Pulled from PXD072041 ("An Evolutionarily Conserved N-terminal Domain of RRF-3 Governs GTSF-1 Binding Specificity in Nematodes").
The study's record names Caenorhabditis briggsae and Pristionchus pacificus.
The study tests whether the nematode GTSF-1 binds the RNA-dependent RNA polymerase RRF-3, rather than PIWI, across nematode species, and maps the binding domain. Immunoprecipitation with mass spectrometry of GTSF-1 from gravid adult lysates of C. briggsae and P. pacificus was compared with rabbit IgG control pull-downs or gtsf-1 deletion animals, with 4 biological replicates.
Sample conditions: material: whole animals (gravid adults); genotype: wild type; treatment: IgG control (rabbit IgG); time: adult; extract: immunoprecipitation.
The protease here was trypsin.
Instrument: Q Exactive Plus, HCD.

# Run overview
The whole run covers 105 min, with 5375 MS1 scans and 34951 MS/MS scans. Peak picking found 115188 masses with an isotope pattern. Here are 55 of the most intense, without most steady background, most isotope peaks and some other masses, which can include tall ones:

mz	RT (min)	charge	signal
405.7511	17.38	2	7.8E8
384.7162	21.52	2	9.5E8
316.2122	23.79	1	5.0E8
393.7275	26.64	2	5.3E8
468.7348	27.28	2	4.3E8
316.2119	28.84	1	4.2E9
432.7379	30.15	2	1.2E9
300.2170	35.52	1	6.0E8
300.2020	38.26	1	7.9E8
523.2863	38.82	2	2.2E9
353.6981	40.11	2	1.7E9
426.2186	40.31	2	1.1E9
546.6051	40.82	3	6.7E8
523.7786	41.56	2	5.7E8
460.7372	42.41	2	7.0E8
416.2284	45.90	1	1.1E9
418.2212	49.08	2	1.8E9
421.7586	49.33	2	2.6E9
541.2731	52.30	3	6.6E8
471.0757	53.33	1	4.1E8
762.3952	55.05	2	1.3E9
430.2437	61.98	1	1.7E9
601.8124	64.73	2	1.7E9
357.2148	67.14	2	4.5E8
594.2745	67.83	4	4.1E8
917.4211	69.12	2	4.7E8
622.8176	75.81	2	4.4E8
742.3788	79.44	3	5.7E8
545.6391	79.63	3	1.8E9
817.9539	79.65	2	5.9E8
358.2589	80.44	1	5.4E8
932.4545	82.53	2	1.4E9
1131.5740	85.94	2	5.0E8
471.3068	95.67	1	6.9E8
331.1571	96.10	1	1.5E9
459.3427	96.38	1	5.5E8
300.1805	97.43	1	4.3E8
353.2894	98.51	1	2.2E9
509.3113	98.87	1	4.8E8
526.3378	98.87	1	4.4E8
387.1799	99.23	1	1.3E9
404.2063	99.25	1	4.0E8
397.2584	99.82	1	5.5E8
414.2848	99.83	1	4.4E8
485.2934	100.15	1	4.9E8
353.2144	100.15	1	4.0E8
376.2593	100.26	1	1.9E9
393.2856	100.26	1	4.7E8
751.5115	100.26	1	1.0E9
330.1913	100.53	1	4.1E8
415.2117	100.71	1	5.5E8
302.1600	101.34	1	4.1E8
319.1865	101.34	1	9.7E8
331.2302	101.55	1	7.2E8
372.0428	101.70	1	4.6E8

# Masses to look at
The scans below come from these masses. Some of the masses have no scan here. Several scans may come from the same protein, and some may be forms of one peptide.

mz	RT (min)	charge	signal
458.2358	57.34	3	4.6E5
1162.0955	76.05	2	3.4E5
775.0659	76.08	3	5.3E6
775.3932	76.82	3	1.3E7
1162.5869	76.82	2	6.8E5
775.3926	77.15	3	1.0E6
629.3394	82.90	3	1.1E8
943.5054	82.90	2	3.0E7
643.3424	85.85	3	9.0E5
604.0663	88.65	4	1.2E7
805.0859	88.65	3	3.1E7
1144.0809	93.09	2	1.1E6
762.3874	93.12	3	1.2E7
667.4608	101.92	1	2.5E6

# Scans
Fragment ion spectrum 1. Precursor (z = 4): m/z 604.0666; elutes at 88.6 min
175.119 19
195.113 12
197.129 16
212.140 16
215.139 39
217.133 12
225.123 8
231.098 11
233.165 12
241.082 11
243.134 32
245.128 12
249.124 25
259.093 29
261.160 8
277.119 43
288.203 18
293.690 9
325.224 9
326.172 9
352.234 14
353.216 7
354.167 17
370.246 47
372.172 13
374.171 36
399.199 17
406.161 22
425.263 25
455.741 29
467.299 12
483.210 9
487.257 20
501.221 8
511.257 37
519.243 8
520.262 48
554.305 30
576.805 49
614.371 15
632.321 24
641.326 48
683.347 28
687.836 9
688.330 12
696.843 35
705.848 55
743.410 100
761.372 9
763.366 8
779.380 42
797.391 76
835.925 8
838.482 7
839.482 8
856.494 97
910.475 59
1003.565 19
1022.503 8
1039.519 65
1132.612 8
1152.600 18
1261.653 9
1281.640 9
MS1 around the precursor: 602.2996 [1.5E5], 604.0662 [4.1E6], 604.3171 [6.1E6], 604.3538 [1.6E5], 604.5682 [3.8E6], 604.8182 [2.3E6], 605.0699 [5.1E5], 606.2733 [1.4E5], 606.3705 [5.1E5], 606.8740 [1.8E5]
Peak annotations:
  175.119 y(1)
  288.203 y(2)
  425.263 y(3)
  554.305 y(4)
  683.347 y(5)
  797.391 y(6)
  399.199 y(6)++
  910.475 y(7)
  455.741 y(7)++
  1039.519 y(8)
  520.262 y(8)++
  1152.600 y(9)
  576.805 y(9)++
  1281.640 y(10)
  641.326 y(10)++
  705.848 y(11)++
  779.380 y(12)++
  835.925 y(13)++
  1022.503 y(16)++
  370.246 b(3)
  467.299 b(4)
  614.371 b(5)
  743.410 b(6)
  856.494 b(7)
  1003.565 b(8)
  1132.612 b(9)
  1261.653 b(10)
  511.257 y(8)-H2O++
  632.321 y(10)-H2O++
  696.843 y(11)-H2O++
  352.234 b(3)-H2O
  353.216 b(3)-NH3
  838.482 b(7)-H2O
  215.139 internal EL-CO
  217.133 internal PF-CO
  225.123 internal EL-H2O
  231.098 internal EE-CO
  233.165 internal LF-CO
  241.082 internal EE-H2O
  243.134 internal EL
  245.128 internal PF
  249.124 internal FE-CO
  259.093 internal EE
  261.160 internal LF
  277.119 internal FE
  374.171 internal PFE
  406.161 internal FEE
  487.257 internal PFEL
  501.221 internal EEIE
  519.243 internal ELFE
  763.366 internal PFELFE
  839.482 b(7)-H2O 13C
Sequences that fit:
#1 KIQPFELFEEIELNEEHLR - confident, 99%
Protein: Vit-6 (WBGene00278499, A0A2A6BXK3, Pristionchus pacificus)

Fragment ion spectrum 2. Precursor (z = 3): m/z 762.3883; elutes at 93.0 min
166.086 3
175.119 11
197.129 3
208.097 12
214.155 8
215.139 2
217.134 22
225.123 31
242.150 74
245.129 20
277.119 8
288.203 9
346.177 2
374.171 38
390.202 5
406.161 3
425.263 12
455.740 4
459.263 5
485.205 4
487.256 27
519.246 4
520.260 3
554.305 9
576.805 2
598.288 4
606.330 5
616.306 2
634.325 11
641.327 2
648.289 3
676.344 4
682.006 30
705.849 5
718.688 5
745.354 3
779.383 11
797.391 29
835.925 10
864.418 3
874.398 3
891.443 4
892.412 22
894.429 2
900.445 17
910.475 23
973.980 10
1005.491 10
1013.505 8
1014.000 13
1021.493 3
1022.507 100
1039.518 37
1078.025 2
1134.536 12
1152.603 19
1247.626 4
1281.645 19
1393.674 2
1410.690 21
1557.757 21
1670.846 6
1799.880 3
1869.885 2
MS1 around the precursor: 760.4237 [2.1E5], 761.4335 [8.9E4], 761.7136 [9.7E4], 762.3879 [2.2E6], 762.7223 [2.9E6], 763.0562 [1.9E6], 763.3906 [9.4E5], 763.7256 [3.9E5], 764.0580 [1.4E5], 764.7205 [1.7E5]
Against scan 1, the neutral mass is about 128.09 Da lighter. Recurring here: that scan's y(9), y(9)++, y(10), y(10)++, y(11)++, y(12)++, y(13)++ and y(16)++. Moved by the same mass: that scan's b(3) to 242.150 (b(2) here).
Peak annotations:
  175.119 y(1)
  288.203 y(2)
  425.263 y(3)
  554.305 y(4)
  797.391 y(6)
  910.475 y(7)
  455.740 y(7)++
  1039.518 y(8)
  520.260 y(8)++
  1152.603 y(9)
  576.805 y(9)++
  1281.645 y(10)
  641.327 y(10)++
  1410.690 y(11)
  705.849 y(11)++
  1557.757 y(12)
  779.383 y(12)++
  1670.846 y(13)
  835.925 y(13)++
  1799.880 y(14)
  900.445 y(14)++
  973.980 y(15)++
  1022.507 y(16)++
  682.006 y(16)+++
  242.150 b(2)
  1393.674 y(11)-NH3
  891.443 y(14)-H2O++
  1013.505 y(16)-H2O++
  1014.000 y(16)-NH3++
  1078.025 y(17)-NH3++
  225.123 b(2)-NH3
  598.288 b(5)-NH3
  214.155 a(2)
  217.134 internal PF-CO
  245.129 internal PF
  277.119 internal FE
  374.171 internal PFE
  390.202 internal FEL
  406.161 internal FEE
  487.256 internal PFEL
  519.246 internal ELFE
  634.325 internal PFELF
Sequences that fit:
#1 IQPFELFEEIELNEEHLR - confident, 99%
Protein: Vit-6 (WBGene00278499, A0A2A6BXK3, Pristionchus pacificus)

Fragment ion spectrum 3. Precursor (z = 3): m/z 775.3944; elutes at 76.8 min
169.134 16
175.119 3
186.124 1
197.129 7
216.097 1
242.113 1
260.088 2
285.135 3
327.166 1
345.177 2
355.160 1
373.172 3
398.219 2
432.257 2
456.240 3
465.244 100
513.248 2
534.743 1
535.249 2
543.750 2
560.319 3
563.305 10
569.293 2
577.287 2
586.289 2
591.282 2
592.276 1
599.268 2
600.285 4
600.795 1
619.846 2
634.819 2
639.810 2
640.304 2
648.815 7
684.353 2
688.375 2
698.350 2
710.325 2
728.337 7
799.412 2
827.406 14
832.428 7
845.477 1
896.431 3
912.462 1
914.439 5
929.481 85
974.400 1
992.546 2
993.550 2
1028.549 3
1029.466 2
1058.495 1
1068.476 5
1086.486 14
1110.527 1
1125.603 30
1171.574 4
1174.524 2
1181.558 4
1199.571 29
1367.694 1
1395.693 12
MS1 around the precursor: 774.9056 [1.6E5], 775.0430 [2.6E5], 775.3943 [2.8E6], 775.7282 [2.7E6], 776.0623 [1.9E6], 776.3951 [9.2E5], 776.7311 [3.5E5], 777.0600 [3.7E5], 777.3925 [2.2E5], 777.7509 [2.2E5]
Peak annotations:
  175.119 y(1)
  432.257 y(4)
  560.319 y(5)
  688.375 y(6)
  832.428 y(8)
  929.481 y(9)
  465.244 y(9)++
  1028.549 y(10)
  1125.603 y(11)
  563.305 y(11)++
  619.846 y(12)++
  285.135 b(2)
  398.219 b(3)
  513.248 b(4)
  600.285 b(5)
  728.337 b(6)
  827.406 b(7)
  914.439 b(8)
  1029.466 b(9)
  1086.486 b(10)
  543.750 b(10)++
  1199.571 b(11)
  648.815 b(12)++
  1395.693 b(13)
  698.350 b(13)++
  912.462 y(9)-NH3
  456.240 y(9)-H2O++
  710.325 b(6)-H2O
  896.431 b(8)-H2O
  1068.476 b(10)-H2O
  534.743 b(10)-H2O++
  1181.558 b(11)-H2O
  591.282 b(11)-H2O++
  639.810 b(12)-H2O++
  640.304 b(12)-NH3++
  799.412 a(7)
  1058.495 a(10)
  1171.574 a(11)
  1367.694 a(13)
  169.134 internal PV-CO
  197.129 internal PV
  216.097 internal SQ
  242.113 internal PGS
  260.088 internal SN(deam)G
  373.172 internal SN(deam)GL
  535.249 b(10)-H2O++ 13C
Sequences that fit:
#1 FHLDSQVSN(deam)GLPVPGSQQSAVR - confident, 99%
Protein: Vit-6 (WBGene00278499, A0A2A6BXK3, Pristionchus pacificus)

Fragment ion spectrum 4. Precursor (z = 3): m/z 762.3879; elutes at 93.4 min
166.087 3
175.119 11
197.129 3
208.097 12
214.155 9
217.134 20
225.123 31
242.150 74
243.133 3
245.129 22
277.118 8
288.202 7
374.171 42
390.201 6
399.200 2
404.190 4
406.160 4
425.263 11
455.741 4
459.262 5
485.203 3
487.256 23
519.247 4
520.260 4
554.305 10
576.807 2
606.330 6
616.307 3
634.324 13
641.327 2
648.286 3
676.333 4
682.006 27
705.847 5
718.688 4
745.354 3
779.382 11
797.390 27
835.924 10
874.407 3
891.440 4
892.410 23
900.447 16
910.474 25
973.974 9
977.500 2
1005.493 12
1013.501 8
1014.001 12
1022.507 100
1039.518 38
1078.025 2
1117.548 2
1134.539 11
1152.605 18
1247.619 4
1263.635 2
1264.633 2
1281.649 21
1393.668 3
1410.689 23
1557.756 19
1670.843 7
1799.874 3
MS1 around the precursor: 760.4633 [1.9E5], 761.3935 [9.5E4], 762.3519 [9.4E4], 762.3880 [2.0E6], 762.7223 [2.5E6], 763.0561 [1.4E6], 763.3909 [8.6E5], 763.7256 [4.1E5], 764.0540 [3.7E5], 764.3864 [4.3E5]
Same precursor as scan 2 and at about the same time. Recurring here: that scan's y(12)++, y(13), y(13)++, y(14), y(14)++, y(15)++, y(16)++ and y(16)+++.
Peak annotations:
  175.119 y(1)
  288.202 y(2)
  425.263 y(3)
  554.305 y(4)
  797.390 y(6)
  399.200 y(6)++
  910.474 y(7)
  455.741 y(7)++
  1039.518 y(8)
  520.260 y(8)++
  1152.605 y(9)
  576.807 y(9)++
  1281.649 y(10)
  641.327 y(10)++
  1410.689 y(11)
  705.847 y(11)++
  1557.756 y(12)
  779.382 y(12)++
  1670.843 y(13)
  835.924 y(13)++
  1799.874 y(14)
  900.447 y(14)++
  973.974 y(15)++
  1022.507 y(16)++
  682.006 y(16)+++
  242.150 b(2)
  1263.635 y(10)-H2O
  1393.668 y(11)-NH3
  891.440 y(14)-H2O++
  1013.501 y(16)-H2O++
  1014.001 y(16)-NH3++
  1078.025 y(17)-NH3++
  225.123 b(2)-NH3
  214.155 a(2)
  217.134 internal PF-CO
  243.133 internal EL
  245.129 internal PF
  277.118 internal FE
  374.171 internal PFE
  390.201 internal FEL
  406.160 internal FEE
  487.256 internal PFEL
  519.247 internal ELFE
  634.324 internal PFELF
  1264.633 y(10)-H2O 13C
Sequences that fit:
#1 IQPFELFEEIELNEEHLR - confident, 99%
Protein: Vit-6 (WBGene00278499, A0A2A6BXK3, Pristionchus pacificus)

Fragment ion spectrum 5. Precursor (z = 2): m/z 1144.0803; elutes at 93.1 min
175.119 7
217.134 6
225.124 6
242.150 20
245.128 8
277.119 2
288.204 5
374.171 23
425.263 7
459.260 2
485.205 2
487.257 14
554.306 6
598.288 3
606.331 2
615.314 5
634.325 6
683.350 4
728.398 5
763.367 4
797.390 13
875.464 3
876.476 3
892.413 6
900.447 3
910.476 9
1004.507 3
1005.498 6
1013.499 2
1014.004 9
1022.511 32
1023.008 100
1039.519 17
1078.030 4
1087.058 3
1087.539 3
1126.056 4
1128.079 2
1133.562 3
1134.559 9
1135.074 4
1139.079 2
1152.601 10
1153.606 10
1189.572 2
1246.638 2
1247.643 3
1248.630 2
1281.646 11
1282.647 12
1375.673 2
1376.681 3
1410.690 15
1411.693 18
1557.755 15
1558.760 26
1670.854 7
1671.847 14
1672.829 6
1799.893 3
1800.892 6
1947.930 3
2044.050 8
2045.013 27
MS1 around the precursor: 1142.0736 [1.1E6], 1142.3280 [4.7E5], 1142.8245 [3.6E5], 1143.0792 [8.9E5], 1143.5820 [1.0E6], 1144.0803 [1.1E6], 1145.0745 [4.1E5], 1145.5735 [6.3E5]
Peak annotations:
  175.119 y(1)
  288.204 y(2)
  425.263 y(3)
  554.306 y(4)
  683.350 y(5)
  797.390 y(6)
  910.476 y(7)
  1039.519 y(8)
  1152.601 y(9)
  1281.646 y(10)
  1410.690 y(11)
  1557.755 y(12)
  1670.854 y(13)
  1799.893 y(14)
  900.447 y(14)++
  1022.511 y(16)++
  242.150 b(2)
  615.314 b(5)
  728.398 b(6)
  875.464 b(7)
  1004.507 b(8)
  1133.562 b(9)
  1246.638 b(10)
  1375.673 b(11)
  1013.499 y(16)-H2O++
  1014.004 y(16)-NH3++
  1078.030 y(17)-NH3++
  225.124 b(2)-NH3
  598.288 b(5)-NH3
  1134.559 prec-NH3++
  217.134 internal PF-CO
  245.128 internal PF
  277.119 internal FE
  374.171 internal PFE
  487.257 internal PFEL
  634.325 internal PFELF
  763.367 internal PFELFE
  1023.008 y(16)++ 13C
  1153.606 y(9) 13C
  1247.643 b(10) 13C
  1282.647 y(10) 13C
  1376.681 b(11) 13C
  1411.693 y(11) 13C
  1558.760 y(12) 13C
  1671.847 y(13) 13C
  1800.892 y(14) 13C
Sequences that fit:
#1 IQPFELFEEIELNEEHLR isolated at M+2 - confident, 99%
Protein: Vit-6 (WBGene00278499, A0A2A6BXK3, Pristionchus pacificus)

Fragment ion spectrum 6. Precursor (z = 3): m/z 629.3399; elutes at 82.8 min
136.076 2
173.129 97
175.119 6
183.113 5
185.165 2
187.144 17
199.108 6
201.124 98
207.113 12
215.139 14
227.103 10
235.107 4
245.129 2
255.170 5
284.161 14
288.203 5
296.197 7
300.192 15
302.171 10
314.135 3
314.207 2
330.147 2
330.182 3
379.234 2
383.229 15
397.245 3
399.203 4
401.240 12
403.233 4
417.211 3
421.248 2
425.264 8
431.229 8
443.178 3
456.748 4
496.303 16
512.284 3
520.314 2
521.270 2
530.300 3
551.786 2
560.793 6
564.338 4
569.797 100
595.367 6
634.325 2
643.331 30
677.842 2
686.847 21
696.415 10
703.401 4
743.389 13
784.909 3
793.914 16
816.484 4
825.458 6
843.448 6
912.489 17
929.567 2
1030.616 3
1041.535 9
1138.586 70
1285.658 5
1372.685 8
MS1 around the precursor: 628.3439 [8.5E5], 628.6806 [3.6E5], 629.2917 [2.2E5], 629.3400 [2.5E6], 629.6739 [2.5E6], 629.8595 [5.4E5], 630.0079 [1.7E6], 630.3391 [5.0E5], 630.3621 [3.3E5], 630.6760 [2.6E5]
Peak annotations:
  175.119 y(1)
  288.203 y(2)
  425.264 y(3)
  496.303 y(4)
  595.367 y(5)
  696.415 y(6)
  825.458 y(7)
  912.489 y(8)
  456.748 y(8)++
  1041.535 y(9)
  521.270 y(9)++
  1138.586 y(10)
  569.797 y(10)++
  1285.658 y(11)
  643.331 y(11)++
  1372.685 y(12)
  686.847 y(12)++
  743.389 y(13)++
  793.914 y(14)++
  843.448 y(15)++
  201.124 b(2)
  300.192 b(3)
  401.240 b(4)
  560.793 y(10)-H2O++
  634.325 y(11)-H2O++
  677.842 y(12)-H2O++
  784.909 y(14)-H2O++
  183.113 b(2)-H2O
  383.229 b(4)-H2O
  173.129 a(2)
  187.144 internal TL-CO
  199.108 internal PE-CO
  207.113 internal SF-CO
  215.139 internal TL
  227.103 internal PE
  235.107 internal SF
  245.129 internal FP
  284.161 internal TLS-H2O
  296.197 internal LVT-H2O
  302.171 internal TLS
  314.135 internal PES
  314.207 internal LVT
  443.178 internal PESE
Sequences that fit:
#1 SLVTLSFPESETVAHLR - confident, 99%
Protein: Vit-6 (WBGene00278499, A0A2A6BXK3, Pristionchus pacificus)

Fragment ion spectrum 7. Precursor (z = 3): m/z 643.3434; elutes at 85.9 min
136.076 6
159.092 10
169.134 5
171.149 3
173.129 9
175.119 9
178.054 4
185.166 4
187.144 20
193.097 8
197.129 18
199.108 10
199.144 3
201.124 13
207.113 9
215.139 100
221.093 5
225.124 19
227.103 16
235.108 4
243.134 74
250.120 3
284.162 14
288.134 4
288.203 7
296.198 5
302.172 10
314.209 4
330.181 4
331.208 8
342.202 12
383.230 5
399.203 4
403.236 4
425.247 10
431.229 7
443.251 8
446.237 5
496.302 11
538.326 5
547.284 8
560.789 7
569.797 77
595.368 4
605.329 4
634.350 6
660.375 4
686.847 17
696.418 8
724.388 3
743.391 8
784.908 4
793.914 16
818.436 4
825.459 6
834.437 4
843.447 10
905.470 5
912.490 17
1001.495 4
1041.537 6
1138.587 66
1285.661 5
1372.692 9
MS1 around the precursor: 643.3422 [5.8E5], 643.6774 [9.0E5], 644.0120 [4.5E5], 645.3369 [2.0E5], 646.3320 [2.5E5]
Compared with scan 6, this peptide measures about 42.01 Da heavier. The peaks in common include scan 6's y(10), y(10)++, y(11), y(12), y(12)++, y(13)++, y(14)++ and y(15)++. Shifted by that mass: scan 6's b(2) to 243.134, b(3) to 342.202, b(4) to 443.251.
Peak annotations:
  175.119 y(1)
  288.203 y(2)
  496.302 y(4)
  595.368 y(5)
  696.418 y(6)
  825.459 y(7)
  912.490 y(8)
  1041.537 y(9)
  1138.587 y(10)
  569.797 y(10)++
  1285.661 y(11)
  1372.692 y(12)
  686.847 y(12)++
  743.391 y(13)++
  793.914 y(14)++
  843.447 y(15)++
  243.134 b(2)
  342.202 b(3)
  443.251 b(4)
  560.789 y(10)-H2O++
  784.908 y(14)-H2O++
  834.437 y(15)-H2O++
  225.124 b(2)-H2O
  538.326 b(5)-H2O
  215.139 a(2)
  314.209 a(3)
  173.129 internal VT-CO
  199.108 internal PE-CO
  201.124 internal VT
  207.113 internal SF-CO
  227.103 internal PE
  235.108 internal SF
  284.162 internal TLS-H2O
  302.172 internal TLS
Sequences that fit:
#1 (ac)-SLVTLSFPESETVAHLR - probable, 85%
Protein: Vit-6 (WBGene00278499, A0A2A6BXK3, Pristionchus pacificus)

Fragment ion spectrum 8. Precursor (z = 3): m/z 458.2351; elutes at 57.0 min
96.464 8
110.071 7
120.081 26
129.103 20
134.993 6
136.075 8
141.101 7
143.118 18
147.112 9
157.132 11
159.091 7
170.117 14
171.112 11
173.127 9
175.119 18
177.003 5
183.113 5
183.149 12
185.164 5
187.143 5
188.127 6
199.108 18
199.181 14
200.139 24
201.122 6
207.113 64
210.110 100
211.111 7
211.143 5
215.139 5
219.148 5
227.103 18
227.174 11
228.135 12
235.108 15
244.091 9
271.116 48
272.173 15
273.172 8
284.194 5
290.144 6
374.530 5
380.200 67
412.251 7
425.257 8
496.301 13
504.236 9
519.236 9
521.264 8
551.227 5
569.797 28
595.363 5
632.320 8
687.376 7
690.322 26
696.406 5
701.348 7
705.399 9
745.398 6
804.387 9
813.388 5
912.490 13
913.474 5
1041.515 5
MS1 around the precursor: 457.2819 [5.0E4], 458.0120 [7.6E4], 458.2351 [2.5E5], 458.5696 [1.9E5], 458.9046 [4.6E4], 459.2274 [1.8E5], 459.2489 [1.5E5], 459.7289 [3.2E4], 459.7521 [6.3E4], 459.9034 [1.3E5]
Compared with scan 6, this peptide measures about 513.31 Da lighter. Recurring here: scan 6's y(3), y(4), y(5), y(6), y(8), y(9), y(9)++ and y(10)++.
Peak annotations:
  175.119 y(1)
  425.257 y(3)
  496.301 y(4)
  595.363 y(5)
  696.406 y(6)
  912.490 y(8)
  1041.515 y(9)
  521.264 y(9)++
  569.797 y(10)++
  380.200 y(10)+++
  235.108 b(2)
  207.113 a(2)
  110.071 imm. H
  120.081 imm. F
Sequences that fit:
#1 SFPESETVAHLR - confident, 99%
Protein: Vit-6 (WBGene00278499, A0A2A6BXK3, Pristionchus pacificus)

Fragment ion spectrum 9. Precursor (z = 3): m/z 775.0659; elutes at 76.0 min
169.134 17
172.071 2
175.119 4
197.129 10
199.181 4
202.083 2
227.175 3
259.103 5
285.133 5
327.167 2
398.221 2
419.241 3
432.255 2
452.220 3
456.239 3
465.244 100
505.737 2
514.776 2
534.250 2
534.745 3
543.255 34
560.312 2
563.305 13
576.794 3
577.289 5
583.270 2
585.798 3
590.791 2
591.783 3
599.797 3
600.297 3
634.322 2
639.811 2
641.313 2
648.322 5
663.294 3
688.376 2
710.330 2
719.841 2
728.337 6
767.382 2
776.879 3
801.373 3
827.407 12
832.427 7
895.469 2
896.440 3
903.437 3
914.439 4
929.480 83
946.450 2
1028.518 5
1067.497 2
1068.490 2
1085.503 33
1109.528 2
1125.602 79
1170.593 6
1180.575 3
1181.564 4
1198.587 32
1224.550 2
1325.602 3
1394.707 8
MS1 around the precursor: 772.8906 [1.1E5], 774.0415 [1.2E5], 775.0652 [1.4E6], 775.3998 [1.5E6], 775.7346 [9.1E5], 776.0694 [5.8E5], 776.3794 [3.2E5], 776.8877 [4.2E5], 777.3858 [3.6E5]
Compared with scan 3, the neutral mass is about 0.99 Da lighter. Shared peaks include scan 3's y(4), y(5), y(6), y(8), y(9), y(9)++, y(11) and y(11)++. Shifted by that mass, divided by the ion's charge: scan 3's b(10) to 1085.503, b(10)++ to 543.255, b(11) to 1198.587, b(12)++ to 648.322, b(13) to 1394.707.
Peak annotations:
  175.119 y(1)
  432.255 y(4)
  560.312 y(5)
  688.376 y(6)
  832.427 y(8)
  929.480 y(9)
  465.244 y(9)++
  514.776 y(10)++
  1125.602 y(11)
  563.305 y(11)++
  285.133 b(2)
  398.221 b(3)
  728.337 b(6)
  827.407 b(7)
  914.439 b(8)
  1085.503 b(10)
  543.255 b(10)++
  1198.587 b(11)
  599.797 b(11)++
  648.322 b(12)++
  1394.707 b(13)
  456.239 y(9)-H2O++
  710.330 b(6)-H2O
  505.737 b(9)-H2O++
  1067.497 b(10)-H2O
  534.250 b(10)-H2O++
  534.745 b(10)-NH3++
  1180.575 b(11)-H2O
  1181.564 b(11)-NH3
  590.791 b(11)-H2O++
  639.811 b(12)-NH3++
  1170.593 a(11)
  169.134 internal PV-CO
  172.071 internal NG
  197.129 internal PV
  202.083 internal SN
  259.103 internal SNG
  600.297 b(11)++ 13C
Sequences that fit:
#1 FHLDSQVSNGLPVPGSQQSAVR - confident, 99%
Protein: Vit-6 (WBGene00278499, A0A2A6BXK3, Pristionchus pacificus)

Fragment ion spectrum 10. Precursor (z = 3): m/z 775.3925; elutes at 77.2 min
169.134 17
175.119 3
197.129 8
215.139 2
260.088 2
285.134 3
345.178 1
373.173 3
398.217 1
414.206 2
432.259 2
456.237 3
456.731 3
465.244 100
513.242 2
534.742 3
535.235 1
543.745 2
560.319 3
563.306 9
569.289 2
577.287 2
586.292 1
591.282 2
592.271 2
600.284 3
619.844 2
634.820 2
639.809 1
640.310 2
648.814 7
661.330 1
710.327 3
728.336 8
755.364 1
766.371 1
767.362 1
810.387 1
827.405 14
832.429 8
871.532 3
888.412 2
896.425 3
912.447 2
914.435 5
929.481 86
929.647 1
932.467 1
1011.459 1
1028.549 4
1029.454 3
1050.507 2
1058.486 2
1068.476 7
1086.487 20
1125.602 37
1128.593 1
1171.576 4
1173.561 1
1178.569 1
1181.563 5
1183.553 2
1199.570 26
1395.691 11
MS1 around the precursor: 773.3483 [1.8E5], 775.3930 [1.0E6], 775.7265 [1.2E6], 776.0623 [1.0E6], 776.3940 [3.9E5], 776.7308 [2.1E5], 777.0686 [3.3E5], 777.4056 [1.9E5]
The same precursor as scan 3 and at about the same time. Recurring here: scan 3's y(5), y(8), y(9), y(9)++, y(10), y(11), y(11)++ and y(12)++.
Peak annotations:
  175.119 y(1)
  432.259 y(4)
  560.319 y(5)
  832.429 y(8)
  929.481 y(9)
  465.244 y(9)++
  1028.549 y(10)
  1125.602 y(11)
  563.306 y(11)++
  619.844 y(12)++
  285.134 b(2)
  398.217 b(3)
  513.242 b(4)
  600.284 b(5)
  728.336 b(6)
  827.405 b(7)
  414.206 b(7)++
  914.435 b(8)
  1029.454 b(9)
  1086.487 b(10)
  543.745 b(10)++
  1199.570 b(11)
  648.814 b(12)++
  1395.691 b(13)
  912.447 y(9)-NH3
  456.237 y(9)-H2O++
  456.731 y(9)-NH3++
  710.327 b(6)-H2O
  810.387 b(7)-NH3
  896.425 b(8)-H2O
  1011.459 b(9)-H2O
  1068.476 b(10)-H2O
  534.742 b(10)-H2O++
  535.235 b(10)-NH3++
  1181.563 b(11)-H2O
  591.282 b(11)-H2O++
  639.809 b(12)-H2O++
  640.310 b(12)-NH3++
  766.371 b(15)-H2O++
  1058.486 a(10)
  1171.576 a(11)
  169.134 internal PV-CO
  197.129 internal PV
  260.088 internal SN(deam)G
  373.173 internal SN(deam)GL
Sequences that fit:
#1 FHLDSQVSN(deam)GLPVPGSQQSAVR - confident, 99%
Protein: Vit-6 (WBGene00278499, A0A2A6BXK3, Pristionchus pacificus)

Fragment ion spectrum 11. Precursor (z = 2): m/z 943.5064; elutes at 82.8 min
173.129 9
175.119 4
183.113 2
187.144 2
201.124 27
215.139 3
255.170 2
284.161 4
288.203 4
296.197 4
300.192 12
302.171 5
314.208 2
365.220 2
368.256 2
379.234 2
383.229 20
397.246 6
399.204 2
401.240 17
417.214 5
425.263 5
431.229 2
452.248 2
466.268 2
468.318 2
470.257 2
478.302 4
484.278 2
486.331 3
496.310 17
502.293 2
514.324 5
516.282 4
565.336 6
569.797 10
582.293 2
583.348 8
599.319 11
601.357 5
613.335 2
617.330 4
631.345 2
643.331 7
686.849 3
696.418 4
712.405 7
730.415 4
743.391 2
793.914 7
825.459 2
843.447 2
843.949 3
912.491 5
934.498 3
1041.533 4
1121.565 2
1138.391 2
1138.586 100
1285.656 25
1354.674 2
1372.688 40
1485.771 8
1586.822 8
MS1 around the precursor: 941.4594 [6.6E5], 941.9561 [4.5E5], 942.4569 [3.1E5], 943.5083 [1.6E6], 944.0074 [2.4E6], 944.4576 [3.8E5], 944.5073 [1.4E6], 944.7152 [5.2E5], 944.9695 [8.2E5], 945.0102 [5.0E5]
The same neutral mass as scan 6, in a different charge state and at about the same time. Recurring here: scan 6's y(10)++, y(11), y(11)++, y(12), y(12)++, y(13)++, y(14)++ and y(15)++.
Peak annotations:
  175.119 y(1)
  288.203 y(2)
  425.263 y(3)
  696.418 y(6)
  825.459 y(7)
  912.491 y(8)
  1041.533 y(9)
  1138.586 y(10)
  569.797 y(10)++
  1285.656 y(11)
  643.331 y(11)++
  1372.688 y(12)
  686.849 y(12)++
  1485.771 y(13)
  743.391 y(13)++
  1586.822 y(14)
  793.914 y(14)++
  843.447 y(15)++
  201.124 b(2)
  300.192 b(3)
  401.240 b(4)
  514.324 b(5)
  601.357 b(6)
  1121.565 y(10)-NH3
  1354.674 y(12)-H2O
  183.113 b(2)-H2O
  383.229 b(4)-H2O
  496.310 b(5)-H2O
  583.348 b(6)-H2O
  730.415 b(7)-H2O
  173.129 a(2)
  486.331 a(5)
  934.498 prec-H2O++
  187.144 internal TL-CO
  215.139 internal TL
  284.161 internal TLS-H2O
  296.197 internal LVT-H2O
  302.171 internal TLS
  314.208 internal LVT
  843.949 y(15)++ 13C
Sequences that fit:
#1 SLVTLSFPESETVAHLR - confident, 99%
Protein: Vit-6 (WBGene00278499, A0A2A6BXK3, Pristionchus pacificus)

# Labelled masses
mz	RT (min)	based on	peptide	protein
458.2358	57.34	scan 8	SFPESETVAHLR	Vit-6 (A0A2A6BXK3)
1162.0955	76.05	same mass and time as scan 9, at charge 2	FHLDSQVSNGLPVPGSQQSAVR	Vit-6 (A0A2A6BXK3)
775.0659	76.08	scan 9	FHLDSQVSNGLPVPGSQQSAVR	Vit-6 (A0A2A6BXK3)
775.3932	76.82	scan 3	FHLDSQVSN(deam)GLPVPGSQQSAVR	Vit-6 (A0A2A6BXK3)
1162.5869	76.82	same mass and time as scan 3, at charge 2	FHLDSQVSN(deam)GLPVPGSQQSAVR	Vit-6 (A0A2A6BXK3)
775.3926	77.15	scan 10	FHLDSQVSN(deam)GLPVPGSQQSAVR	Vit-6 (A0A2A6BXK3)
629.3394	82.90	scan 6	SLVTLSFPESETVAHLR	Vit-6 (A0A2A6BXK3)
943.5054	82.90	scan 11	SLVTLSFPESETVAHLR	Vit-6 (A0A2A6BXK3)
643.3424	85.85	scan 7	(ac)-SLVTLSFPESETVAHLR	Vit-6 (A0A2A6BXK3)
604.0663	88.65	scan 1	KIQPFELFEEIELNEEHLR	Vit-6 (A0A2A6BXK3)
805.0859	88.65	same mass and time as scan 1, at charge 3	KIQPFELFEEIELNEEHLR	Vit-6 (A0A2A6BXK3)
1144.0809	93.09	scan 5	IQPFELFEEIELNEEHLR isolated at M+2	Vit-6 (A0A2A6BXK3)
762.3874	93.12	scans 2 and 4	IQPFELFEEIELNEEHLR	Vit-6 (A0A2A6BXK3)
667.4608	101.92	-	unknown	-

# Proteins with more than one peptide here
- Scans 1, 2, 3, 4, 5, 6, 7, 8, 9, 10 and 11: 5 peptides of Vit-6 (WBGene00278499, A0A2A6BXK3, Pristionchus pacificus). These scans cover residues 54-75, 78-94 and 112-130 of its 1720 residues.